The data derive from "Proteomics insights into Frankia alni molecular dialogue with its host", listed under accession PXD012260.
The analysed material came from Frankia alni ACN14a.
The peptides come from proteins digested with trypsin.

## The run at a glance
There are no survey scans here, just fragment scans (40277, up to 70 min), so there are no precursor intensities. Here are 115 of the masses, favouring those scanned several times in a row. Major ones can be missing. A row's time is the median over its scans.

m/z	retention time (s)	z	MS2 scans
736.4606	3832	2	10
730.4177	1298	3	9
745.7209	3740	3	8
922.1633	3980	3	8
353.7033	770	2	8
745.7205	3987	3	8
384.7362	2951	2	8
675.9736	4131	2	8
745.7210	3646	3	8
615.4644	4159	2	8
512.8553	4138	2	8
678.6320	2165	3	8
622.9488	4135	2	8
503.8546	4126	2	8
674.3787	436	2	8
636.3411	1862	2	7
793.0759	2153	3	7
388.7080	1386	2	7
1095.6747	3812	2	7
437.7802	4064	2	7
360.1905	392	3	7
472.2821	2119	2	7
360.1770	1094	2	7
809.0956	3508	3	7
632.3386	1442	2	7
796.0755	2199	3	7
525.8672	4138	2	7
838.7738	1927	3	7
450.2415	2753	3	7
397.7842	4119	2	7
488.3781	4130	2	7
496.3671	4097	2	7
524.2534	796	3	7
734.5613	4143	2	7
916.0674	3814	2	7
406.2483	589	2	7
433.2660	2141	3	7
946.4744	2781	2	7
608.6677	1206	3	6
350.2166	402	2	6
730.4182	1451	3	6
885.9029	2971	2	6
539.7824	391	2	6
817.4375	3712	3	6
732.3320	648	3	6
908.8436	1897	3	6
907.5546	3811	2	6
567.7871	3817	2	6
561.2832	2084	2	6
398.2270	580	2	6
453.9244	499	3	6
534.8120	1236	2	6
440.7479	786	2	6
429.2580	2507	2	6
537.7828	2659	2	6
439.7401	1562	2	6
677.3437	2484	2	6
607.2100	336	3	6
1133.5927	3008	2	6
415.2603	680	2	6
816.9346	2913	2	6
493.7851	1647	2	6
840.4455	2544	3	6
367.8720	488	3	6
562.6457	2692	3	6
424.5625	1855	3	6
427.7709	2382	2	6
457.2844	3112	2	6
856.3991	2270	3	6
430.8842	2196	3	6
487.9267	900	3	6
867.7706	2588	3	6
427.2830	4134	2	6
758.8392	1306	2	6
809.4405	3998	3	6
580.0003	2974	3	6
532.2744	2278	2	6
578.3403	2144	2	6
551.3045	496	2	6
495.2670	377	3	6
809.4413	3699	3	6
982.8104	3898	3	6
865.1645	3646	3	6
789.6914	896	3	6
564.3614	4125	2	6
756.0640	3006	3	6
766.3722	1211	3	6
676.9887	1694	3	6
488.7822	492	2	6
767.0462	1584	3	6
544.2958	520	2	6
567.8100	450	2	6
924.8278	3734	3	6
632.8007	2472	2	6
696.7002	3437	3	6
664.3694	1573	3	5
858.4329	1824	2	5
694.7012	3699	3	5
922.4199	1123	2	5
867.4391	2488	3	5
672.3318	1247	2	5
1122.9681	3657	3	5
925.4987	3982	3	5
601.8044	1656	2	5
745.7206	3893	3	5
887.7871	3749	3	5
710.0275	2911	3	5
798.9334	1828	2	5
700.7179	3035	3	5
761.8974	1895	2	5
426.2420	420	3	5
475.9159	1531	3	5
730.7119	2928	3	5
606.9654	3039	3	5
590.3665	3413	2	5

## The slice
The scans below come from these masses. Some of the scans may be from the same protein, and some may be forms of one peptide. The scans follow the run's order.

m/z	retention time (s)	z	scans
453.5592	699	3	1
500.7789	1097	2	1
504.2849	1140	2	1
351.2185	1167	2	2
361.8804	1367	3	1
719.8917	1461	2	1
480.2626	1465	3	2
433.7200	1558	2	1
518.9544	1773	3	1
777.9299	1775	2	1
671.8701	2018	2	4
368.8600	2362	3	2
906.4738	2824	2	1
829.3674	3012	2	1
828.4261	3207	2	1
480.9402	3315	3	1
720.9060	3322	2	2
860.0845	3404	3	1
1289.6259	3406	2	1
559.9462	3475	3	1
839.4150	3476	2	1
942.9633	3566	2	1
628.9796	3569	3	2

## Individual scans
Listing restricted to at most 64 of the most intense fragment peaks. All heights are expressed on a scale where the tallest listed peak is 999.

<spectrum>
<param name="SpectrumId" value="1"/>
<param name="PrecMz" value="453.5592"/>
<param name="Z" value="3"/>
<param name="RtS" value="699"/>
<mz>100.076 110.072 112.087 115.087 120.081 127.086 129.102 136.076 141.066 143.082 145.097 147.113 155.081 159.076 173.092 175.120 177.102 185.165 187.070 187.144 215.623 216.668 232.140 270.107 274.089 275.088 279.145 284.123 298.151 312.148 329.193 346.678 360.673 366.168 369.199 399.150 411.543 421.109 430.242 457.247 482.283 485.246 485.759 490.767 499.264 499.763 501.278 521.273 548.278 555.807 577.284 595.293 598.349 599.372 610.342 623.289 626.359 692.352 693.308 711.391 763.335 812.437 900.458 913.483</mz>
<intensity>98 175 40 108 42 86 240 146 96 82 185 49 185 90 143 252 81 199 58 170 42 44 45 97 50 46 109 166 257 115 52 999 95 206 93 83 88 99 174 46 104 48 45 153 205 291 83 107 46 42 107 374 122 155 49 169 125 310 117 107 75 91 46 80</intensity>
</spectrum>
Explained peaks: 175.120 [y(1) +R]; 232.140 [y(2) +G]; 369.199 [y(3) +H]; 482.283 [y(4) +L]; 610.342 [y(5) +Q]; 711.391 [y(6) +T]; 812.437 [y(7) +T]; 913.483 [y(8) +T]; 457.247 [y(8) 2+]; 173.092 [b(2) +AT]; 155.081 [b(2)-H2O]; 270.107 [b(3)-H2O]; 145.097 [a(2)]; 110.072 [imm. H]; 112.087 [imm. R-NH3]
Peptide candidates:
#1 ATDSATTTQLHGR	99%
From: ABC transporter transmembrane subunit (FRAAL5768, Q0RDR6)

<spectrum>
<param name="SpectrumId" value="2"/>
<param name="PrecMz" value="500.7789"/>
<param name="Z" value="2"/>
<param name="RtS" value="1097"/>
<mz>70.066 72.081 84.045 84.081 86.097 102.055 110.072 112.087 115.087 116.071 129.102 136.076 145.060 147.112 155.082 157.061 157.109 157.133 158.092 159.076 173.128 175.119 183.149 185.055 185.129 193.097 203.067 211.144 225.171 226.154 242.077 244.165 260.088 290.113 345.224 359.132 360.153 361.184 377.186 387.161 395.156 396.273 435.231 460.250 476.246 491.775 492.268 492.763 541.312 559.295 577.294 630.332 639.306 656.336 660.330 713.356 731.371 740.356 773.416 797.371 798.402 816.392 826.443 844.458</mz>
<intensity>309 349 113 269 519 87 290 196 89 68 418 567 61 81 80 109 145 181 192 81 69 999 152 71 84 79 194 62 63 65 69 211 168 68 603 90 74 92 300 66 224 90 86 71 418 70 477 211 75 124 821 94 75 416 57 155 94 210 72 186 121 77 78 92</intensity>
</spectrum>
Explained peaks: 175.119 [y(1) +R]; 345.224 [y(3) +GL]; 460.250 [y(4) +D]; 660.330 [y(6) +AE]; 731.371 [y(7) +A]; 844.458 [y(8) +L]; 541.312 [b(5)]; 656.336 [b(6) +D]; 713.356 [b(7) +G]; 826.443 [b(8) +L]; 157.109 [y(1)-H2O]; 158.092 [y(1)-NH3]; 639.306 [b(6)-NH3]; 491.775 [prec-H2O 2+]; 492.268 [prec-NH3 2+]; 84.045 [imm. E-H2O]; 86.097 [imm. L/I]; 102.055 [imm. E]; 112.087 [imm. R-NH3]
Peptide candidates:
#1 RLAAEDGLR	99%
From: Glycosyl transferase (FRAAL1236, Q0RRC3)

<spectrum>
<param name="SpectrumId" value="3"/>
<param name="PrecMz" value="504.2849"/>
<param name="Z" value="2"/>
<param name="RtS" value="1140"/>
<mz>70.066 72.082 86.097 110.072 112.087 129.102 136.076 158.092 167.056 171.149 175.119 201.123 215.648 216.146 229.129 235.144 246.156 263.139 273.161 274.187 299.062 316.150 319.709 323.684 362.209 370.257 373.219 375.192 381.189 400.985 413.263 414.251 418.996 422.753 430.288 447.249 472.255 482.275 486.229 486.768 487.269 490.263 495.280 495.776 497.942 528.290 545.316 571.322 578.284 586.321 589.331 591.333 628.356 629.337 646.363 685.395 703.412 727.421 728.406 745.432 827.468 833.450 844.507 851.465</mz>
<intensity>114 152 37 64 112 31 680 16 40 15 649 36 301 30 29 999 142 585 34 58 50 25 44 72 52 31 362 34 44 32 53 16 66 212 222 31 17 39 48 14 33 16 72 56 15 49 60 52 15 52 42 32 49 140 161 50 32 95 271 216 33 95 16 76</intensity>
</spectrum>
Explained peaks: 175.119 [y(1) +R]; 430.288 [y(3) +VR]; 545.316 [y(4) +D]; 273.161 [y(4) 2+]; 646.363 [y(5) +T]; 323.684 [y(5) 2+]; 745.432 [y(6) +V]; 373.219 [y(6) 2+]; 844.507 [y(7) +V]; 422.753 [y(7) 2+]; 263.139 [b(2) +YV]; 362.209 [b(3) +V]; 578.284 [b(5) +TD]; 833.450 [b(7) +VR]; 158.092 [y(1)-NH3]; 413.263 [y(3)-NH3]; 528.290 [y(4)-NH3]; 628.356 [y(5)-H2O]; 629.337 [y(5)-NH3]; 727.421 [y(6)-H2O]; 728.406 [y(6)-NH3]; 827.468 [y(7)-NH3]; 235.144 [a(2)]; 495.280 [prec-H2O 2+]; 495.776 [prec-NH3 2+]; 201.123 [int VT]; 316.150 [int VTD]; 472.255 [int TDVR]; 72.082 [imm. V]; 112.087 [imm. R-NH3]; 136.076 [imm. Y]
Peptide candidates:
#1 YVVTDVRR	99%
From: 1-(5-phosphoribosyl)-5-[(5-phosphoribosylamino)methylideneamino] imidazole-4-carboxamide isomerase (hisA, Q0RFX1)

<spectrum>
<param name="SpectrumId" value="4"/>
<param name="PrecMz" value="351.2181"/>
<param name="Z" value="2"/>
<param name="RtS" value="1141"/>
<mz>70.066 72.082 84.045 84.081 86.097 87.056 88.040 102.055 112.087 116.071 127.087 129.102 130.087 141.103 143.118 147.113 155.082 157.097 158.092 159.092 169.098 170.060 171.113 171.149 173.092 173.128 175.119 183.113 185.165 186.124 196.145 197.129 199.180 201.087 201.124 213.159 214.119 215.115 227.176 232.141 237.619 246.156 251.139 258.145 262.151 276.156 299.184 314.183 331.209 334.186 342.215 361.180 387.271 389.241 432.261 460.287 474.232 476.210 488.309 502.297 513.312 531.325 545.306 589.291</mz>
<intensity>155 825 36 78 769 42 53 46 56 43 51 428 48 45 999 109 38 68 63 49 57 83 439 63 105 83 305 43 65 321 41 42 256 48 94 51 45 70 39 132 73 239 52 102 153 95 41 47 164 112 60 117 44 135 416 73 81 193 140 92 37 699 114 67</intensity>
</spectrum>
Explained peaks: 175.119 [y(1) +R]; 232.141 [y(2) +G]; 331.209 [y(3) +V]; 432.261 [y(4) +T]; 531.325 [y(5) +V]; 171.113 [b(2) +AV]; 158.092 [y(1)-NH3]; 215.115 [y(2)-NH3]; 314.183 [y(3)-NH3]; 513.312 [y(5)-H2O]; 143.118 [a(2)]; 342.215 [prec-H2O 2+]; 129.102 [int VG-CO]; 157.097 [int VG]; 173.128 [int VT-CO]; 183.113 [int VT-H2O]; 201.124 [int VT]; 258.145 [int TVG]; 72.082 [imm. V]; 112.087 [imm. R-NH3]
Peptide candidates:
#1 AVVTVGR	90%
From: Glycosyl transferase (FRAAL1236, Q0RRC3)

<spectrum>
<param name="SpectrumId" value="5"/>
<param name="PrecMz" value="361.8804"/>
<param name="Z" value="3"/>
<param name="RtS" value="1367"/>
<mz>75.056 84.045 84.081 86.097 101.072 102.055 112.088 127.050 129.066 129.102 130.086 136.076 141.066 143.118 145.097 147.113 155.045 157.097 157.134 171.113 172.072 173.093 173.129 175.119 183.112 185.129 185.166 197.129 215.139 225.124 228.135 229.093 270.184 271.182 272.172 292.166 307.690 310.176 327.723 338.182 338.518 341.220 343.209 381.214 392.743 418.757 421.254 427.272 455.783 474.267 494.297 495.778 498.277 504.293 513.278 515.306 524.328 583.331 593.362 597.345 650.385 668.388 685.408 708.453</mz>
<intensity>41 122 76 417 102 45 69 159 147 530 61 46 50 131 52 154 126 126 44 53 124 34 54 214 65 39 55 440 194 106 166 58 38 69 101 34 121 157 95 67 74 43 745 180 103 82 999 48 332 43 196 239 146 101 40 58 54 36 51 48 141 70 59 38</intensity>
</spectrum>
Explained peaks: 175.119 [y(1) +R]; 272.172 [y(2) +P]; 515.306 [y(4) +SR]; 307.690 [y(5) 2+ +V]; 685.408 [y(6) +A]; 343.209 [y(6) 2+]; 392.743 [y(7) 2+ +V]; 421.254 [y(8) 2+ +G]; 498.277 [y(4)-NH3]; 597.345 [y(5)-NH3]; 668.388 [y(6)-NH3]; 225.124 [b(2)-H2O]; 381.214 [b(4)-H2O]; 102.055 [a(1)]; 215.139 [a(2)]; 129.102 [int GV-CO]; 143.118 [int LG-CO]; 157.097 [int GV]; 171.113 [int LG]; 228.135 [int GVA]; 270.184 [int LGV]; 341.220 [int LGVA]; 84.045 [imm. E-H2O]; 86.097 [imm. L/I]; 112.088 [imm. R-NH3]
Peptide candidates:
#1 ELGVAVSRPR	99%
From: Glycosyl transferase (FRAAL1236, Q0RRC3)

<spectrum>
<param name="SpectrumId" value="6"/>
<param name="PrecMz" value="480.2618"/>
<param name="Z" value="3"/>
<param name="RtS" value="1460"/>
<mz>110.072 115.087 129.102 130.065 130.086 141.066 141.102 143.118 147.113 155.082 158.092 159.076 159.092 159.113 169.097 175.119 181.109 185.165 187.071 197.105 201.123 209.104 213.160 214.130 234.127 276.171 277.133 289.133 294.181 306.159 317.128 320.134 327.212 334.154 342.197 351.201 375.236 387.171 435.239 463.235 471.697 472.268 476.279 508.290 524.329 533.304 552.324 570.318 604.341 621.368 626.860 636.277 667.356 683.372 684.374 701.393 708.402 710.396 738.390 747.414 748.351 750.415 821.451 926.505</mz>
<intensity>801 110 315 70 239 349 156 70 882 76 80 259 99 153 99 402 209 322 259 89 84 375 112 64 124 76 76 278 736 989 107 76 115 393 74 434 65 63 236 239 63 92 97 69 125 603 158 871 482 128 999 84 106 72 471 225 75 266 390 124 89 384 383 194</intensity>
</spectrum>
Explained peaks: 175.119 [y(1) +R]; 375.236 [y(3) +SL]; 476.279 [y(4) +T]; 533.304 [y(5) +G]; 604.341 [y(6) +A]; 701.393 [y(7) +P]; 351.201 [y(7) 2+]; 926.505 [y(10) +PGA]; 570.318 [y(12) 2+ +GR]; 626.860 [y(13) 2+ +I]; 684.374 [y(14) 2+ +D]; 187.071 [b(2) +AD]; 667.356 [b(7)]; 738.390 [b(8) +A]; 158.092 [y(1)-NH3]; 342.197 [y(7)-H2O 2+]; 159.076 [a(2)]; 710.396 [a(8)]; 327.212 [int IGR]
Peptide candidates:
#1 ADIGRPGAPAGTSLR	99%
From: Glycosyl transferase (FRAAL1236, Q0RRC3)

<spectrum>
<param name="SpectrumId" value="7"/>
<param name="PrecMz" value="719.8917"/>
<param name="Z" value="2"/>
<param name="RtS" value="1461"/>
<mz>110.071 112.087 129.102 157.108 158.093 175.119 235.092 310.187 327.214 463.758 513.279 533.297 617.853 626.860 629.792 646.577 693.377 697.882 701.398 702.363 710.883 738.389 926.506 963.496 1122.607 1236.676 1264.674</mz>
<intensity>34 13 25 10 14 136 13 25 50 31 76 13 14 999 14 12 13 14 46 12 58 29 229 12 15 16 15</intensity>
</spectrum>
Same neutral mass as scan 6, in a different charge state and at about the same time. Shared peaks include that scan's b(8), y(1), y(5), y(7), y(10) and y(13) 2+.
Explained peaks: 175.119 [y(1) +R]; 533.297 [y(5)]; 701.398 [y(7) +PA]; 926.506 [y(10) +PGA]; 463.758 [y(10) 2+]; 626.860 [y(13) 2+ +IGR]; 513.279 [b(5)]; 738.389 [b(8) +PGA]; 963.496 [b(11) +PAG]; 1264.674 [b(14) +TSL]; 157.108 [y(1)-H2O]; 158.093 [y(1)-NH3]; 1122.607 [y(12)-NH3]; 617.853 [y(13)-H2O 2+]; 1236.676 [a(14)]; 710.883 [prec-H2O 2+]; 327.214 [int IGR]; 112.087 [imm. R-NH3]
Peptide candidates:
#1 ADIGRPGAPAGTSLR	90%
From: Glycosyl transferase (FRAAL1236, Q0RRC3)

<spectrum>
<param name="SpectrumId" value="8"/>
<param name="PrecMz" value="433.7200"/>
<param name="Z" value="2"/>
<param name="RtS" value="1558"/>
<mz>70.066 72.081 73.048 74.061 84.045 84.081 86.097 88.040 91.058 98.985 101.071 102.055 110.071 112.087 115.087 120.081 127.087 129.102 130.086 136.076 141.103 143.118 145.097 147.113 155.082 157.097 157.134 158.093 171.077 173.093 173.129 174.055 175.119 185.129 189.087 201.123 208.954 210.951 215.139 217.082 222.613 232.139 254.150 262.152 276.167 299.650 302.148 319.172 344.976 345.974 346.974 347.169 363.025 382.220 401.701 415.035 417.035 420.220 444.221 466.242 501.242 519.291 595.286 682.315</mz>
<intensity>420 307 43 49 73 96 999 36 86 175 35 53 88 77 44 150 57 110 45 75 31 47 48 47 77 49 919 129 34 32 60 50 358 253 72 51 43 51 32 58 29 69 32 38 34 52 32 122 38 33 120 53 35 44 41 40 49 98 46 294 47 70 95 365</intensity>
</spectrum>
Explained peaks: 175.119 [y(1) +R]; 262.152 [y(2) +S]; 319.172 [y(3) +G]; 466.242 [y(4) +F]; 595.286 [y(5) +E]; 682.315 [y(6) +S]; 185.129 [b(2) +AL]; 158.093 [y(1)-NH3]; 302.148 [y(3)-NH3]; 254.150 [b(3)-H2O]; 157.134 [a(2)]; 173.129 [int LS-CO]; 189.087 [int SE-CO]; 201.123 [int LS]; 217.082 [int SE]; 84.045 [imm. E-H2O]; 86.097 [imm. L/I]; 102.055 [imm. E]; 112.087 [imm. R-NH3]; 120.081 [imm. F]
Peptide candidates:
#1 ALSEFGSR	99%
From: ABC transporter transmembrane subunit (FRAAL5768, Q0RDR6)

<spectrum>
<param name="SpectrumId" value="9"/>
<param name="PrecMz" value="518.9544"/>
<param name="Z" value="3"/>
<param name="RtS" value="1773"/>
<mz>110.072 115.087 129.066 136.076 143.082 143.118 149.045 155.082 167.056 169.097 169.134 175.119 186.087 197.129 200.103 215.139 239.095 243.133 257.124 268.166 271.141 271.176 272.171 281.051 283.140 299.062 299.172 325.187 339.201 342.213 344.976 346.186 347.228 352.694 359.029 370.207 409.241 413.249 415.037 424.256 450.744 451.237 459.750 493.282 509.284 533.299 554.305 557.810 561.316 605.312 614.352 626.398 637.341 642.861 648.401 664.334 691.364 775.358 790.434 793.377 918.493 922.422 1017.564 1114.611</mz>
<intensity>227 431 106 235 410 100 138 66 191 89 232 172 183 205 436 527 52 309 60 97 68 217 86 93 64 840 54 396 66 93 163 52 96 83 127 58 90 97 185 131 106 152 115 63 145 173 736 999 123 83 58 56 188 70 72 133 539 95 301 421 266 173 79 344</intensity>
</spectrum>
Explained peaks: 175.119 [y(1) +R]; 272.171 [y(2) +P]; 554.305 [y(5) +PNA]; 691.364 [y(6) +H]; 346.186 [y(6) 2+]; 790.434 [y(7) +V]; 918.493 [y(8) +Q]; 459.750 [y(8) 2+]; 1017.564 [y(9) +V]; 509.284 [y(9) 2+]; 1114.611 [y(10) +P]; 557.810 [y(10) 2+]; 614.352 [y(11) 2+ +L]; 642.861 [y(12) 2+ +G]; 143.082 [b(2) +AA]; 200.103 [b(3) +G]; 271.141 [b(4) +A]; 451.237 [y(8)-NH3 2+]; 115.087 [a(2)]; 129.066 [int AG]; 169.097 [int AP]; 169.134 [int PV-CO]; 186.087 [int NA]; 197.129 [int PV]; 257.124 [int AGAG]; 268.166 [int GLP]; 283.140 [int PNA]; 299.172 [int GAGL]; 325.187 [int PVQ]; 339.201 [int AGLP]; 424.256 [int PVQV]; 561.316 [int PVQVH]; 110.072 [imm. H]
Peptide candidates:
#1 AAGAGLPVQVHPNAPR	99%
From: Glycosyl transferase (FRAAL1236, Q0RRC3)

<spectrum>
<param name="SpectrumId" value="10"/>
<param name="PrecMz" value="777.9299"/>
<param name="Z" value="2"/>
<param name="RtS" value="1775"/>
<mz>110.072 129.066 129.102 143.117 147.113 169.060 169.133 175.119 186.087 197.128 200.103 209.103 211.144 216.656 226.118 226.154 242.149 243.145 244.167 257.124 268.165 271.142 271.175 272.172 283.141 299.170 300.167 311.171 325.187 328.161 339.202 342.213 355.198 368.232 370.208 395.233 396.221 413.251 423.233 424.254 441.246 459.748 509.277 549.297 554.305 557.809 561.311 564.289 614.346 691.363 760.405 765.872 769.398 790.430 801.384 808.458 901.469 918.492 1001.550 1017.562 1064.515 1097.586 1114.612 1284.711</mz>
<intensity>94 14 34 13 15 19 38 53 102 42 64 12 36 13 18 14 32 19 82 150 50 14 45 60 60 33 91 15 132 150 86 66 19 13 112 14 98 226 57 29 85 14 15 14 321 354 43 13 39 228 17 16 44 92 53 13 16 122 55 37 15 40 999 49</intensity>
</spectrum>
The same neutral mass as scan 9, at another charge and at about the same time. The peaks in common include scan 9's y(7), y(8), y(8) 2+, y(9), y(9) 2+, y(10), y(10) 2+ and y(11) 2+.
Explained peaks: 175.119 [y(1) +R]; 272.172 [y(2) +P]; 554.305 [y(5) +PNA]; 691.363 [y(6) +H]; 790.430 [y(7) +V]; 918.492 [y(8) +Q]; 459.748 [y(8) 2+]; 1017.562 [y(9) +V]; 509.277 [y(9) 2+]; 1114.612 [y(10) +P]; 557.809 [y(10) 2+]; 614.346 [y(11) 2+ +L]; 1284.711 [y(12) +G]; 200.103 [b(3) +AAG]; 271.142 [b(4) +A]; 328.161 [b(5) +G]; 441.246 [b(6) +L]; 1001.550 [b(11)]; 901.469 [y(8)-NH3]; 1097.586 [y(10)-NH3]; 549.297 [y(10)-NH3 2+]; 423.233 [b(6)-H2O]; 243.145 [a(4)]; 300.167 [a(5)]; 413.251 [a(6)]; 129.066 [int AG]; 169.133 [int PV-CO]; 186.087 [int NA]; 197.128 [int PV]; 211.144 [int LP]; 242.149 [int AGL]; 257.124 [int AGAG]; 268.165 [int GLP]; 283.141 [int PNA]; 299.170 [int GAGL]; 325.187 [int PVQ]; 339.202 [int AGLP]; 424.254 [int PVQV]; 561.311 [int PVQVH]; 110.072 [imm. H]
Peptide candidates:
#1 AAGAGLPVQVHPNAPR	99%
From: Glycosyl transferase (FRAAL1236, Q0RRC3)

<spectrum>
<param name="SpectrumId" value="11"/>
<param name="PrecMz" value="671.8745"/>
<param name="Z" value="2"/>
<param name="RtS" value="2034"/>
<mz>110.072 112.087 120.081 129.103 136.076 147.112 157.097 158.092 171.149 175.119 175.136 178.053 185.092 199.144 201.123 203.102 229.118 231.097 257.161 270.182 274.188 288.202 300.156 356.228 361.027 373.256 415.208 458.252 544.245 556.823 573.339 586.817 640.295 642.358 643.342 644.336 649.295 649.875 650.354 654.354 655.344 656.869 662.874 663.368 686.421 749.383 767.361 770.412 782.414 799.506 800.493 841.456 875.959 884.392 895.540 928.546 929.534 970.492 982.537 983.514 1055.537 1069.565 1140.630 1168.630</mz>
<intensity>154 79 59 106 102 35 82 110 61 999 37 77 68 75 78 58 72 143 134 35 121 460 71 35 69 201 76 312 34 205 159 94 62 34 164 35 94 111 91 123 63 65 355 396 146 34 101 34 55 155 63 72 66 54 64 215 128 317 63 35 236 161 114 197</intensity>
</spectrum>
Explained peaks: 175.119 [y(1) +R]; 274.188 [y(2) +V]; 373.256 [y(3) +V]; 573.339 [y(5) +AE]; 686.421 [y(6) +I]; 799.506 [y(7) +L]; 928.546 [y(8) +E]; 415.208 [b(4)]; 544.245 [b(5) +E]; 770.412 [b(7) +LI]; 841.456 [b(8) +A]; 970.492 [b(9) +E]; 1069.565 [b(10) +V]; 1168.630 [b(11) +V]; 158.092 [y(1)-NH3]; 257.161 [y(2)-NH3]; 356.228 [y(3)-NH3]; 640.295 [b(6)-NH3]; 1140.630 [a(11)]; 662.874 [prec-H2O 2+]; 663.368 [prec-NH3 2+]; 171.149 [int VV-CO]; 199.144 [int VV]; 201.123 [int EV-CO]; 229.118 [int EV]; 300.156 [int AEV]; 112.087 [imm. R-NH3]
Peptide candidates:
#1 GSNRELIAEVVR	99%
From: 1-(5-phosphoribosyl)-5-[(5-phosphoribosylamino)methylideneamino] imidazole-4-carboxamide isomerase (hisA, Q0RFX1)

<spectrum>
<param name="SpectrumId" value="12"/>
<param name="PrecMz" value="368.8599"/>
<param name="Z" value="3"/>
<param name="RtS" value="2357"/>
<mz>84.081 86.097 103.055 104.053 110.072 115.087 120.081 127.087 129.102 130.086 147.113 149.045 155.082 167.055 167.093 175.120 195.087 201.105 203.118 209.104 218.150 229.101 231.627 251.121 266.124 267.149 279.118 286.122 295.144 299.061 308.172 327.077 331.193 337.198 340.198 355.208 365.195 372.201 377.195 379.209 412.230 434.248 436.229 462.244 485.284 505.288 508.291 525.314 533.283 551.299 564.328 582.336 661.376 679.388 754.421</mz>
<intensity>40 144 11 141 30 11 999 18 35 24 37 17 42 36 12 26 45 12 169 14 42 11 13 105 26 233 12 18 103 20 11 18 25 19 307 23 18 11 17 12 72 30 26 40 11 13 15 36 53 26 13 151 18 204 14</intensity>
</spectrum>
Explained peaks: 147.113 [y(1) +K]; 218.150 [y(2) +A]; 355.208 [y(3) +H]; 412.230 [y(4) +G]; 525.314 [y(5) +L]; 582.336 [y(6) +G]; 679.388 [y(7) +P]; 340.198 [y(7) 2+]; 295.144 [b(2) +FF]; 129.102 [y(1)-H2O]; 130.086 [y(1)-NH3]; 337.198 [y(3)-H2O]; 508.291 [y(5)-NH3]; 267.149 [a(2)]; 127.087 [int PG-CO]; 155.082 [int PG]; 167.093 [int GH-CO]; 195.087 [int GH]; 201.105 [int MP-CO]; 209.104 [int HA]; 229.101 [int MP]; 251.121 [int FM-CO]; 266.124 [int GHA]; 279.118 [int FM]; 286.122 [int MPG]; 308.172 [int LGH]; 365.195 [int GLGH]; 379.209 [int LGHA]; 462.244 [int PGLGH]; 533.283 [int PGLGHA]; 84.081 [imm. K-NH3]; 86.097 [imm. L/I]; 104.053 [imm. M]; 110.072 [imm. H]; 120.081 [imm. F]
Peptide candidates:
#1 FFMPGLGHAK	99%
From: Glycosyl transferase (FRAAL1236, Q0RRC3)

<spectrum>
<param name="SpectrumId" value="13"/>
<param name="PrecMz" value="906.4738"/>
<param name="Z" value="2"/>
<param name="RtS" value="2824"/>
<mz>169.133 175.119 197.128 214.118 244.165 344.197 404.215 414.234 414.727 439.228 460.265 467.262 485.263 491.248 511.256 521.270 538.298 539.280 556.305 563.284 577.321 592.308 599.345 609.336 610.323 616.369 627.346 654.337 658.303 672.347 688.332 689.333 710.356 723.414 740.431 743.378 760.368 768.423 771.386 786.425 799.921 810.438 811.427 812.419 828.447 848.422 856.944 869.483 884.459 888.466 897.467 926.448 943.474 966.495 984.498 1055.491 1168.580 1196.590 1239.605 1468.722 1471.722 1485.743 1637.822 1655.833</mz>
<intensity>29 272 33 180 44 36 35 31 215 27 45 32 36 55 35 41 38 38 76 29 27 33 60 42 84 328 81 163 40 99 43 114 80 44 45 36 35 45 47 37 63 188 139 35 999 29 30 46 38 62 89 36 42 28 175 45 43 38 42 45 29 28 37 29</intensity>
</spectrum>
Explained peaks: 175.119 [y(1) +R]; 616.369 [y(4) +WVR]; 828.447 [y(6) +PD]; 943.474 [y(7) +D]; 1485.743 [y(13)]; 743.378 [y(13) 2+]; 799.921 [y(14) 2+ +I]; 856.944 [y(15) 2+ +N]; 214.118 [b(2) +VN]; 556.305 [b(6)]; 627.346 [b(7) +A]; 740.431 [b(8) +L]; 869.483 [b(9) +E]; 984.498 [b(10) +D]; 1196.590 [b(12) +PD]; 1637.822 [b(15) +WVR]; 599.345 [y(4)-NH3]; 810.438 [y(6)-H2O]; 811.427 [y(6)-NH3]; 926.448 [y(7)-NH3]; 1055.491 [y(8)-NH3]; 1168.580 [y(9)-NH3]; 1239.605 [y(10)-NH3]; 1468.722 [y(13)-NH3]; 848.422 [y(15)-NH3 2+]; 467.262 [b(5)-H2O]; 538.298 [b(6)-H2O]; 539.280 [b(6)-NH3]; 609.336 [b(7)-H2O]; 610.323 [b(7)-NH3]; 966.495 [b(10)-H2O]; 897.467 [prec-H2O 2+]; 654.337 [int PDWVR]
Peptide candidates:
#1 VNIGTAALEDPDWVRR	99%
From: 1-(5-phosphoribosyl)-5-[(5-phosphoribosylamino)methylideneamino] imidazole-4-carboxamide isomerase (hisA, Q0RFX1)

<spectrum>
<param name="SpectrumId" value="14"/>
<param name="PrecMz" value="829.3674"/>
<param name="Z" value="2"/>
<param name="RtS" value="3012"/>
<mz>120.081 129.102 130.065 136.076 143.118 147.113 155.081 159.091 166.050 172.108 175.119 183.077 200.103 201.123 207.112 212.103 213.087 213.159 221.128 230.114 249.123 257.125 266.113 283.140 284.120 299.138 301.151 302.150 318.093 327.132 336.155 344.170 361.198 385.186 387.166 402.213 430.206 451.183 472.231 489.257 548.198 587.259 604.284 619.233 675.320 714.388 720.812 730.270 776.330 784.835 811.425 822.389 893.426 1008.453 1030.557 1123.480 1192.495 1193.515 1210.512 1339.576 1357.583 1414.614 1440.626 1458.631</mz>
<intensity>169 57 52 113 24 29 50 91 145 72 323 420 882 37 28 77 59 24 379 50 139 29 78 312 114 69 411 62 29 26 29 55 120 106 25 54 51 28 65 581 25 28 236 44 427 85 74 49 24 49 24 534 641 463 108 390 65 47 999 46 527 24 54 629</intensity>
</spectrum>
Explained peaks: 175.119 [y(1) +R]; 361.198 [y(2) +W]; 489.257 [y(3) +Q]; 604.284 [y(4) +D]; 675.320 [y(5) +A]; 822.389 [y(6) +F]; 893.426 [y(7) +A]; 1008.453 [y(8) +D]; 1123.480 [y(9) +D]; 1210.512 [y(10) +S]; 1357.583 [y(11) +F]; 1458.631 [y(12) +T]; 200.103 [b(2) +AQ]; 301.151 [b(3) +T]; 344.170 [y(2)-NH3]; 472.231 [y(3)-NH3]; 587.259 [y(4)-NH3]; 1192.495 [y(10)-H2O]; 1339.576 [y(11)-H2O]; 1440.626 [y(12)-H2O]; 720.812 [y(12)-H2O 2+]; 784.835 [y(13)-H2O 2+]; 183.077 [b(2)-NH3]; 283.140 [b(3)-H2O]; 284.120 [b(3)-NH3]; 430.206 [b(4)-H2O]; 172.108 [a(2)]; 212.103 [int QT-H2O]; 221.128 [int TF-CO]; 230.114 [int QT]; 249.123 [int TF]; 318.093 [int SDD]; 336.155 [int TFS]; 451.183 [int TFSD]; 120.081 [imm. F]; 159.091 [imm. W]
Peptide candidates:
#1 AQTFSDDAFADQWR	99%
From: Glycosyl transferase (FRAAL1236, Q0RRC3)

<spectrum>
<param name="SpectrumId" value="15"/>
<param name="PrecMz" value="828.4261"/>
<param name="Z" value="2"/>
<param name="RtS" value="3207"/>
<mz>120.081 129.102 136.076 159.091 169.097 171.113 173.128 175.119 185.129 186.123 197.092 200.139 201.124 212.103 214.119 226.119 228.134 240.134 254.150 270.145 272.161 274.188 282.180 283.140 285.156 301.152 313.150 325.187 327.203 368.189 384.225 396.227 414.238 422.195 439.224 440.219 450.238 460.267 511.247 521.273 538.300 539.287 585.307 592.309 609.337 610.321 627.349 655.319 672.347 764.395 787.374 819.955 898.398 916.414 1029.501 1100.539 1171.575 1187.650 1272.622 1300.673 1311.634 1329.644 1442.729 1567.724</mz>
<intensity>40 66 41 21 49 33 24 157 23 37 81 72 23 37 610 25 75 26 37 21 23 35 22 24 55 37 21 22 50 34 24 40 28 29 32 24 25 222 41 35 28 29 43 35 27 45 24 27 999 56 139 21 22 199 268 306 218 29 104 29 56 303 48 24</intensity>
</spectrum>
Compared with scan 13, this peptide measures about 156.10 Da lighter. Recurring here: scan 13's b(2), b(7) and y(1). Shifted by that mass: scan 13's y(4) to 460.267 (y(3) here), y(6) to 672.347 (y(5) here), y(7) to 787.374 (y(6) here), y(13) to 1329.644 (y(12) here).
Explained peaks: 175.119 [y(1) +R]; 274.188 [y(2) +V]; 460.267 [y(3) +W]; 672.347 [y(5) +PD]; 787.374 [y(6) +D]; 916.414 [y(7) +E]; 1029.501 [y(8) +L]; 1100.539 [y(9) +A]; 1171.575 [y(10) +A]; 1272.622 [y(11) +T]; 1329.644 [y(12) +G]; 1442.729 [y(13) +I]; 214.119 [b(2) +VN]; 327.203 [b(3) +I]; 384.225 [b(4) +G]; 627.349 [b(7) +TAA]; 655.319 [y(5)-NH3]; 898.398 [y(7)-H2O]; 1311.634 [y(12)-H2O]; 197.092 [b(2)-NH3]; 538.300 [b(6)-H2O]; 539.287 [b(6)-NH3]; 609.337 [b(7)-H2O]; 610.321 [b(7)-NH3]; 186.123 [a(2)]; 171.113 [int IG]; 185.129 [int AL]; 200.139 [int NI-CO]; 228.134 [int NI]; 254.150 [int IGT-H2O]; 272.161 [int IGT]; 285.156 [int NIG]; 301.152 [int GTAA]; 159.091 [imm. W]
Peptide candidates:
#1 VNIGTAALEDPDWVR	99%
From: 1-(5-phosphoribosyl)-5-[(5-phosphoribosylamino)methylideneamino] imidazole-4-carboxamide isomerase (hisA, Q0RFX1)

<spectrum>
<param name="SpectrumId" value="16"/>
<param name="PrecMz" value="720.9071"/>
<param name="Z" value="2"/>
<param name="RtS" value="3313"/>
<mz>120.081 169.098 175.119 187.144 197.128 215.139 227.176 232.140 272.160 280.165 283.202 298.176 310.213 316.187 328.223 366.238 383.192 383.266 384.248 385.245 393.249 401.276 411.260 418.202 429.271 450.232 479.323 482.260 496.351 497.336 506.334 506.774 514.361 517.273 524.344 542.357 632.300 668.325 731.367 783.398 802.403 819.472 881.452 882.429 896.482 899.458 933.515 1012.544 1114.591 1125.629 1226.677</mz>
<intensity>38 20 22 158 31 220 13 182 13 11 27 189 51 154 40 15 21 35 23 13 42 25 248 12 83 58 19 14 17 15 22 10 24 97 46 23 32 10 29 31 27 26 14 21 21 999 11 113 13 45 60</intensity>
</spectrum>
Explained peaks: 175.119 [y(1) +R]; 232.140 [y(2) +G]; 418.202 [y(4) +AD]; 517.273 [y(5) +V]; 632.300 [y(6) +D]; 731.367 [y(7) +V]; 802.403 [y(8) +A]; 899.458 [y(9) +P]; 450.232 [y(9) 2+]; 1012.544 [y(10) +L]; 506.774 [y(10) 2+]; 1125.629 [y(11) +L]; 1226.677 [y(12) +T]; 215.139 [b(2) +TL]; 316.187 [b(3) +T]; 429.271 [b(4) +L]; 542.357 [b(5) +L]; 881.452 [y(9)-H2O]; 882.429 [y(9)-NH3]; 197.128 [b(2)-H2O]; 298.176 [b(3)-H2O]; 411.260 [b(4)-H2O]; 524.344 [b(5)-H2O]; 187.144 [a(2)]; 401.276 [a(4)]; 514.361 [a(5)]; 169.098 [int PA]; 227.176 [int LL]; 310.213 [int LTL-H2O]; 328.223 [int LTL]; 383.192 [int PAVD]; 482.260 [int PAVDV]
Peptide candidates:
#1 TLTLLPAVDVADGR	99%
From: 1-(5-phosphoribosyl)-5-[(5-phosphoribosylamino)methylideneamino] imidazole-4-carboxamide isomerase (hisA, Q0RFX1)

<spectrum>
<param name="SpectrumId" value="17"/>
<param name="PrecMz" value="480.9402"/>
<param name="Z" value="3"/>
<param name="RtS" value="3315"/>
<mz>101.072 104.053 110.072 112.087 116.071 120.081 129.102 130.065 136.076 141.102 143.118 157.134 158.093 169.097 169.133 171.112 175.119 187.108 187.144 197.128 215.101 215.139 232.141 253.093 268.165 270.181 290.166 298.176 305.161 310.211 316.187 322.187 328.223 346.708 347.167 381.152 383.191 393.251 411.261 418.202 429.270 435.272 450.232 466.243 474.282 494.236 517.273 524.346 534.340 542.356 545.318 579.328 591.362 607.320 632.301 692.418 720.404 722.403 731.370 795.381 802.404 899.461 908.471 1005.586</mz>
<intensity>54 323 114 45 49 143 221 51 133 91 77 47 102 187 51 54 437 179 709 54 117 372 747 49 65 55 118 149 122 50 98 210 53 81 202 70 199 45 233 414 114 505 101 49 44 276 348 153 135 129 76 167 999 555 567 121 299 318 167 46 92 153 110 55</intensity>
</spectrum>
Same neutral mass as scan 16, at another charge and at about the same time. Recurring here: that scan's y(2), y(4), y(5), y(6), y(7), y(8), y(9) and y(9) 2+.
Explained peaks: 175.119 [y(1) +R]; 232.141 [y(2) +G]; 347.167 [y(3) +D]; 418.202 [y(4) +A]; 517.273 [y(5) +V]; 632.301 [y(6) +D]; 731.370 [y(7) +V]; 802.404 [y(8) +A]; 899.461 [y(9) +P]; 450.232 [y(9) 2+]; 215.139 [b(2) +TL]; 316.187 [b(3) +T]; 429.270 [b(4) +L]; 542.356 [b(5) +L]; 158.093 [y(1)-NH3]; 197.128 [b(2)-H2O]; 298.176 [b(3)-H2O]; 411.261 [b(4)-H2O]; 524.346 [b(5)-H2O]; 187.144 [a(2)]; 141.102 [int PA-CO]; 143.118 [int AV-CO]; 169.097 [int PA]; 171.112 [int AV]; 187.108 [int VD-CO]; 215.101 [int VD]; 268.165 [int PAV]; 310.211 [int LTL-H2O]; 328.223 [int LTL]; 383.191 [int PAVD]; 112.087 [imm. R-NH3]
Peptide candidates:
#1 TLTLLPAVDVADGR	99%
From: 1-(5-phosphoribosyl)-5-[(5-phosphoribosylamino)methylideneamino] imidazole-4-carboxamide isomerase (hisA, Q0RFX1)

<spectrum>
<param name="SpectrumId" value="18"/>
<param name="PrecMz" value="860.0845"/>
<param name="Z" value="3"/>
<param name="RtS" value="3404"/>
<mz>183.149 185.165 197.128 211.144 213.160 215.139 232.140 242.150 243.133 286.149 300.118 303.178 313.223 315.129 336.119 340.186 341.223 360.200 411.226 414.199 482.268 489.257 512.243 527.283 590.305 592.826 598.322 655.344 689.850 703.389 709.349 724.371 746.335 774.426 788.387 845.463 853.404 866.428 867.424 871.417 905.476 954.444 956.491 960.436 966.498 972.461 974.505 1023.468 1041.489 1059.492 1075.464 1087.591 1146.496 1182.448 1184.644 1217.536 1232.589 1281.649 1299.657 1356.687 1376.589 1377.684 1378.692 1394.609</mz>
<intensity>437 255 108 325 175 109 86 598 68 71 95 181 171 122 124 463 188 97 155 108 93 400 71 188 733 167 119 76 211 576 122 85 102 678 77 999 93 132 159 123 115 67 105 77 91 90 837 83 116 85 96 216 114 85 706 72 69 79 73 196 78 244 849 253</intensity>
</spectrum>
Explained peaks: 303.178 [y(2) +QR]; 489.257 [y(3) +W]; 590.305 [y(4) +T]; 703.389 [y(5) +L]; 774.426 [y(6) +A]; 845.463 [y(7) +A]; 974.505 [y(8) +E]; 1087.591 [y(9) +L]; 1184.644 [y(10) +P]; 592.826 [y(10) 2+]; 1356.687 [y(12) +GD]; 213.160 [b(2) +LV]; 527.283 [b(5) +QGE]; 598.322 [b(6) +A]; 655.344 [b(7) +G]; 871.417 [b(9) +SE]; 972.461 [b(10) +T]; 1059.492 [b(11) +S]; 1394.609 [b(14) +YGD]; 286.149 [y(2)-NH3]; 956.491 [y(8)-H2O]; 1281.649 [y(11)-H2O]; 853.404 [b(9)-H2O]; 1041.489 [b(11)-H2O]; 1376.589 [b(14)-H2O]; 185.165 [a(2)]; 313.223 [a(3)]; 183.149 [int PL-CO]; 197.128 [int LT-H2O]; 211.144 [int PL]; 215.139 [int LT]; 243.133 [int LE]; 315.129 [int QGE]; 336.119 [int YGD]; 340.186 [int PLE]; 411.226 [int PLEA]; 414.199 [int VQGE]
Peptide candidates:
#1 LVQGEAGSETSYGDPLEAALTWQR	99%
From: 1-(5-phosphoribosyl)-5-[(5-phosphoribosylamino)methylideneamino] imidazole-4-carboxamide isomerase (hisA, Q0RFX1)

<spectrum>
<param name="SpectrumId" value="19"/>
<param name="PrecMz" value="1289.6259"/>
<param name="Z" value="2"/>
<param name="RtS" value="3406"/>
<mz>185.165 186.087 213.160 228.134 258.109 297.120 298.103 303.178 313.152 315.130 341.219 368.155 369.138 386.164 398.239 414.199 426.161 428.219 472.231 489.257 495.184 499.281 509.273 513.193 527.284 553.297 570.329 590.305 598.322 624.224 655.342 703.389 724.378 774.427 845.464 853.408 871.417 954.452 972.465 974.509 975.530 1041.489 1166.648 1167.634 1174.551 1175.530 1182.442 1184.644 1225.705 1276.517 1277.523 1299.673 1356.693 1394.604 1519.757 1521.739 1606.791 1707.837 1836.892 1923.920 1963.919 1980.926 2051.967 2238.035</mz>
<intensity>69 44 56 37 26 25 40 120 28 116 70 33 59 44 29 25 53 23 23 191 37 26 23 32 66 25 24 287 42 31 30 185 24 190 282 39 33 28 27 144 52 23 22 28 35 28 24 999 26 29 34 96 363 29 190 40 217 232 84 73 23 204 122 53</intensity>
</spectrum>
The same neutral mass as scan 18, in a different charge state and at about the same time. Recurring here: scan 18's y(3), y(4), y(5), y(6), y(7), y(8), y(10) and y(12).
Explained peaks: 303.178 [y(2) +QR]; 489.257 [y(3) +W]; 590.305 [y(4) +T]; 703.389 [y(5) +L]; 774.427 [y(6) +A]; 845.464 [y(7) +A]; 974.509 [y(8) +E]; 1184.644 [y(10) +PL]; 1299.673 [y(11) +D]; 1356.693 [y(12) +G]; 1519.757 [y(13) +Y]; 1606.791 [y(14) +S]; 1707.837 [y(15) +T]; 1836.892 [y(16) +E]; 1923.920 [y(17) +S]; 1980.926 [y(18) +G]; 2051.967 [y(19) +A]; 2238.035 [y(21) +GE]; 213.160 [b(2) +LV]; 341.219 [b(3) +Q]; 398.239 [b(4) +G]; 527.284 [b(5) +E]; 598.322 [b(6) +A]; 655.342 [b(7) +G]; 871.417 [b(9) +SE]; 972.465 [b(10) +T]; 1394.604 [b(14)]; 472.231 [y(3)-NH3]; 1963.919 [y(18)-NH3]; 1174.551 [y(22)-H2O 2+]; 509.273 [b(5)-H2O]; 853.408 [b(9)-H2O]; 954.452 [b(10)-H2O]; 1041.489 [b(11)-H2O]; 185.165 [a(2)]; 570.329 [a(6)]; 186.087 [int QG]; 228.134 [int VQ]; 258.109 [int GEA]; 297.120 [int QGE-H2O]; 315.130 [int QGE]; 386.164 [int QGEA]; 414.199 [int VQGE]
Peptide candidates:
#1 LVQGEAGSETSYGDPLEAALTWQR	99%
From: 1-(5-phosphoribosyl)-5-[(5-phosphoribosylamino)methylideneamino] imidazole-4-carboxamide isomerase (hisA, Q0RFX1)

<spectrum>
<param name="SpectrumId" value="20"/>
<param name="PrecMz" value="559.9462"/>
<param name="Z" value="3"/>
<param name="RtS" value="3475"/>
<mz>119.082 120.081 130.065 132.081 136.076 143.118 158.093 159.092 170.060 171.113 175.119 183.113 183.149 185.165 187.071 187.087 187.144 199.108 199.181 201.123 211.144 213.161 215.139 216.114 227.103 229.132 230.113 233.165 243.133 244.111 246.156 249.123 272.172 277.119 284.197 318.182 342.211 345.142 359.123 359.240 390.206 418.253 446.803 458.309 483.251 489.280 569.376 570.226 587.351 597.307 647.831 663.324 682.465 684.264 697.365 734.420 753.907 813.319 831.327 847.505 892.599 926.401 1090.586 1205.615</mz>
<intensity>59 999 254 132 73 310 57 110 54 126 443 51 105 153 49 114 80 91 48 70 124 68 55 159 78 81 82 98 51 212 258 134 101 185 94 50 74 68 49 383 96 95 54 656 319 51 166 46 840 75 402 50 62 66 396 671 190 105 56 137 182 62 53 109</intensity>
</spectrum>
Explained peaks: 175.119 [y(1) +R]; 246.156 [y(2) +A]; 359.240 [y(3) +L]; 458.309 [y(4) +V]; 587.351 [y(5) +E]; 734.420 [y(6) +F]; 847.505 [y(7) +L]; 1090.586 [y(10) +GGE]; 1205.615 [y(11) +D]; 244.111 [b(2) +GW]; 831.327 [b(8)]; 158.093 [y(1)-NH3]; 229.132 [y(2)-NH3]; 342.211 [y(3)-NH3]; 570.226 [b(5)-H2O]; 813.319 [b(8)-H2O]; 926.401 [b(9)-H2O]; 216.114 [a(2)]; 185.165 [int VL-CO]; 187.071 [int GE]; 213.161 [int VL]; 215.139 [int EL-CO]; 230.113 [int TQ]; 243.133 [int EL]; 249.123 [int FE-CO]; 277.119 [int FE]; 284.197 [int VLA]; 345.142 [int TQD]; 120.081 [imm. F]; 159.092 [imm. W]
Peptide candidates:
#1 GWTQDGGELFEVLAR	99%
From: 1-(5-phosphoribosyl)-5-[(5-phosphoribosylamino)methylideneamino] imidazole-4-carboxamide isomerase (hisA, Q0RFX1)

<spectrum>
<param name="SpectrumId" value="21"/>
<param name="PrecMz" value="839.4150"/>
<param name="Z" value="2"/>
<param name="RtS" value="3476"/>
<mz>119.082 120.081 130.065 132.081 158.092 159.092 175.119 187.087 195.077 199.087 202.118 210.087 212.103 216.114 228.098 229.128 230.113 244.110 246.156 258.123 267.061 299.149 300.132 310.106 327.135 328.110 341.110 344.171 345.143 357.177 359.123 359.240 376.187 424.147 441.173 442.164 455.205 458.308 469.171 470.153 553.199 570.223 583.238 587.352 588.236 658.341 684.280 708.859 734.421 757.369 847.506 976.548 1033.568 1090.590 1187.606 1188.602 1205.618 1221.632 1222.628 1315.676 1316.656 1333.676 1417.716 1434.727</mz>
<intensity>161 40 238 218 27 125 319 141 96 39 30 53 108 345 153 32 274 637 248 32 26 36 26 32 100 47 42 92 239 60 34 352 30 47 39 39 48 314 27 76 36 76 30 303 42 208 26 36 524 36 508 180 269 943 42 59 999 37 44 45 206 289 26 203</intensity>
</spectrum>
The same neutral mass as scan 20, at another charge and at about the same time. Recurring here: that scan's y(2), y(3), y(4), y(5), y(6), y(7), y(10) and y(11).
Explained peaks: 175.119 [y(1) +R]; 246.156 [y(2) +A]; 359.240 [y(3) +L]; 458.308 [y(4) +V]; 587.352 [y(5) +E]; 734.421 [y(6) +F]; 847.506 [y(7) +L]; 976.548 [y(8) +E]; 1033.568 [y(9) +G]; 1090.590 [y(10) +G]; 1205.618 [y(11) +D]; 1333.676 [y(12) +Q]; 1434.727 [y(13) +T]; 244.110 [b(2) +GW]; 588.236 [b(5) +TQD]; 158.092 [y(1)-NH3]; 229.128 [y(2)-NH3]; 1187.606 [y(11)-H2O]; 1315.676 [y(12)-H2O]; 1316.656 [y(12)-NH3]; 658.341 [y(12)-H2O 2+]; 708.859 [y(13)-H2O 2+]; 455.205 [b(4)-H2O]; 684.280 [b(7)-H2O]; 216.114 [a(2)]; 202.118 [int TQ-CO]; 212.103 [int TQ-H2O]; 230.113 [int TQ]; 345.143 [int TQD]; 357.177 [int GGEL]; 359.123 [int DGGE]; 376.187 [int FEV]; 120.081 [imm. F]; 159.092 [imm. W]; 1188.602 [y(11)-H2O 13C]
Peptide candidates:
#1 GWTQDGGELFEVLAR	99%
From: 1-(5-phosphoribosyl)-5-[(5-phosphoribosylamino)methylideneamino] imidazole-4-carboxamide isomerase (hisA, Q0RFX1)

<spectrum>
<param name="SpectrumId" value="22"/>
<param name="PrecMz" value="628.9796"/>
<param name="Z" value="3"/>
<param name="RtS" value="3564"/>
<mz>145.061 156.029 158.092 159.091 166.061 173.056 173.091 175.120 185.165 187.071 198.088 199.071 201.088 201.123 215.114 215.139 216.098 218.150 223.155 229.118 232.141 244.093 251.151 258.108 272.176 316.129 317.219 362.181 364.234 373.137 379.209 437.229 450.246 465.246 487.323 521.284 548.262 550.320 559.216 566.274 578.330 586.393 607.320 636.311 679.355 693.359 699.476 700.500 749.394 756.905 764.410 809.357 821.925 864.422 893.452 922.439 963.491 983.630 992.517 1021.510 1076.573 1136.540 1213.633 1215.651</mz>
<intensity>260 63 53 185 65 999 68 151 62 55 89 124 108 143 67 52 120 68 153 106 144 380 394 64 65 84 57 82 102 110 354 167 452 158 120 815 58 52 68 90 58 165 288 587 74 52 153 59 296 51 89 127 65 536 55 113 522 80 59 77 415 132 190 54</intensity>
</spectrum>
Explained peaks: 175.120 [y(1) +R]; 232.141 [y(2) +G]; 379.209 [y(3) +F]; 450.246 [y(4) +A]; 521.284 [y(5) +A]; 636.311 [y(6) +D]; 749.394 [y(7) +L]; 864.422 [y(8) +D]; 963.491 [y(9) +V]; 1076.573 [y(10) +L]; 1213.633 [y(11) +H]; 607.320 [y(11) 2+]; 756.905 [y(13) 2+ +WI]; 173.056 [b(2) +DG]; 244.093 [b(3) +A]; 373.137 [b(4) +E]; 559.216 [b(5) +W]; 809.357 [b(7) +IH]; 922.439 [b(8) +L]; 1021.510 [b(9) +V]; 1136.540 [b(10) +D]; 158.092 [y(1)-NH3]; 215.114 [y(2)-NH3]; 362.181 [y(3)-NH3]; 145.061 [a(2)]; 216.098 [a(3)]; 173.091 [int AE-CO]; 187.071 [int DA]; 201.088 [int AE]; 201.123 [int DL-CO]; 223.155 [int IH-CO]; 229.118 [int DL]; 251.151 [int IH]; 258.108 [int GAE]; 316.129 [int EW]; 364.234 [int IHL]; 437.229 [int WIH]; 465.246 [int HLVD]; 566.274 [int EWIH]; 159.091 [imm. W]
Peptide candidates:
#1 DGAEWIHLVDLDAAFGR	99%
From: 1-(5-phosphoribosyl)-5-[(5-phosphoribosylamino)methylideneamino] imidazole-4-carboxamide isomerase (hisA, Q0RFX1)
Likely co-fragmented peptide: LTQMLLTTGGGLLVAVVAK (3+, m/z 629.04): 215.139 [b(2)]; 218.150 [y(2)]; 317.219 [y(3)]; 487.323 [y(5)]; 586.393 [y(6)]; 699.476 [y(7)]; 983.630 [y(11)]

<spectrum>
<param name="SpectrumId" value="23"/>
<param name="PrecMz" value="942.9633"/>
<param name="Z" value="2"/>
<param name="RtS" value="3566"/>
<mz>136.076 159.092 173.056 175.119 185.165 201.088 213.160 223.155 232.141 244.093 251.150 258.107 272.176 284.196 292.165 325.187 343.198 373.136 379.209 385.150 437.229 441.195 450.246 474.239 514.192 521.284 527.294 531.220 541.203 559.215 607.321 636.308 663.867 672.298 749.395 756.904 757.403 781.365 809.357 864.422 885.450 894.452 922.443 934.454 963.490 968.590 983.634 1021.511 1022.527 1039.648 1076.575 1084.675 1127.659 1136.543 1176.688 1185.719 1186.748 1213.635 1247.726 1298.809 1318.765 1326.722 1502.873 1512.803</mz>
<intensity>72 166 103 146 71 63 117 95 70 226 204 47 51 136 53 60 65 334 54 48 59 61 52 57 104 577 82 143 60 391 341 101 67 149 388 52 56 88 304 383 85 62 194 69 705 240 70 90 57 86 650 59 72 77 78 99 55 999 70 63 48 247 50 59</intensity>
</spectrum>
Same neutral mass as scan 22, at another charge and at about the same time. Recurring here: scan 22's y(6), y(7), y(8), y(9), y(10), y(11), y(11) 2+ and y(13) 2+.
Explained peaks: 175.119 [y(1) +R]; 232.141 [y(2) +G]; 379.209 [y(3) +F]; 450.246 [y(4) +A]; 521.284 [y(5) +A]; 636.308 [y(6) +D]; 749.395 [y(7) +L]; 864.422 [y(8) +D]; 963.490 [y(9) +V]; 1076.575 [y(10) +L]; 1213.635 [y(11) +H]; 607.321 [y(11) 2+]; 1326.722 [y(12) +I]; 663.867 [y(12) 2+]; 1512.803 [y(13) +W]; 756.904 [y(13) 2+]; 885.450 [y(16) 2+ +GAE]; 173.056 [b(2) +DG]; 244.093 [b(3) +A]; 373.136 [b(4) +E]; 559.215 [b(5) +W]; 672.298 [b(6) +I]; 809.357 [b(7) +H]; 922.443 [b(8) +L]; 1021.511 [b(9) +V]; 1136.543 [b(10) +D]; 541.203 [b(5)-H2O]; 531.220 [a(5)]; 781.365 [a(7)]; 894.452 [a(8)]; 934.454 [prec-NH3 2+]; 185.165 [int LV-CO]; 201.088 [int AE]; 213.160 [int LV]; 223.155 [int IH-CO]; 251.150 [int IH]; 258.107 [int GAE]; 437.229 [int WIH]; 159.092 [imm. W]; 757.403 [y(13) 2+ 13C]
Peptide candidates:
#1 DGAEWIHLVDLDAAFGR	99%
From: 1-(5-phosphoribosyl)-5-[(5-phosphoribosylamino)methylideneamino] imidazole-4-carboxamide isomerase (hisA, Q0RFX1)

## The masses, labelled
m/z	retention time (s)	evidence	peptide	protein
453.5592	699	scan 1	ATDSATTTQLHGR	ABC transporter transmembrane subunit (Q0RDR6)
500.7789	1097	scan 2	RLAAEDGLR	Glycosyl transferase (Q0RRC3)
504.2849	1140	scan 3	YVVTDVRR	hisA
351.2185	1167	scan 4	AVVTVGR	Glycosyl transferase (Q0RRC3)
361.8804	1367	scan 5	ELGVAVSRPR	Glycosyl transferase (Q0RRC3)
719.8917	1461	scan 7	ADIGRPGAPAGTSLR	Glycosyl transferase (Q0RRC3)
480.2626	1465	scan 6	ADIGRPGAPAGTSLR	Glycosyl transferase (Q0RRC3)
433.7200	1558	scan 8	ALSEFGSR	ABC transporter transmembrane subunit (Q0RDR6)
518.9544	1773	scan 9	AAGAGLPVQVHPNAPR	Glycosyl transferase (Q0RRC3)
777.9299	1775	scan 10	AAGAGLPVQVHPNAPR	Glycosyl transferase (Q0RRC3)
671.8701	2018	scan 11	GSNRELIAEVVR	hisA
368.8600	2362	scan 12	FFMPGLGHAK	Glycosyl transferase (Q0RRC3)
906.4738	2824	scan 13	VNIGTAALEDPDWVRR	hisA
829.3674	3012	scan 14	AQTFSDDAFADQWR	Glycosyl transferase (Q0RRC3)
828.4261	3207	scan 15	VNIGTAALEDPDWVR	hisA
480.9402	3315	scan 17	TLTLLPAVDVADGR	hisA
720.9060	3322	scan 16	TLTLLPAVDVADGR	hisA
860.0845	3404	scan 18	LVQGEAGSETSYGDPLEAALTWQR	hisA
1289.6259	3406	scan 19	LVQGEAGSETSYGDPLEAALTWQR	hisA
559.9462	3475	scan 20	GWTQDGGELFEVLAR	hisA
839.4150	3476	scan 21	GWTQDGGELFEVLAR	hisA
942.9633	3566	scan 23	DGAEWIHLVDLDAAFGR	hisA
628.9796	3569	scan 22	DGAEWIHLVDLDAAFGR	hisA

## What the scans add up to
- Scans 1 and 8: 2 peptides of ABC transporter transmembrane subunit (FRAAL5768, Q0RDR6). These scans cover residues 2-14 and 88-95 of its 357 residues.
- Scans 2, 4, 5, 6, 7, 9, 10, 12 and 14: 7 peptides of Glycosyl transferase (FRAAL1236, Q0RRC3). These scans cover residues 195-209, 259-268, 343-359, 401-416, 496-504 and 515-528 of its 539 residues.
- Scans 3, 11, 13, 15, 16, 17, 18, 19, 20, 21, 22 and 23: 8 peptides of 1-(5-phosphoribosyl)-5-[(5-phosphoribosylamino)methylideneamino] imidazole-4-carboxamide isomerase (hisA, Q0RFX1). These scans cover residues 5-18, 22-74, 103-118, 142-156 and 165-172 of its 245 residues.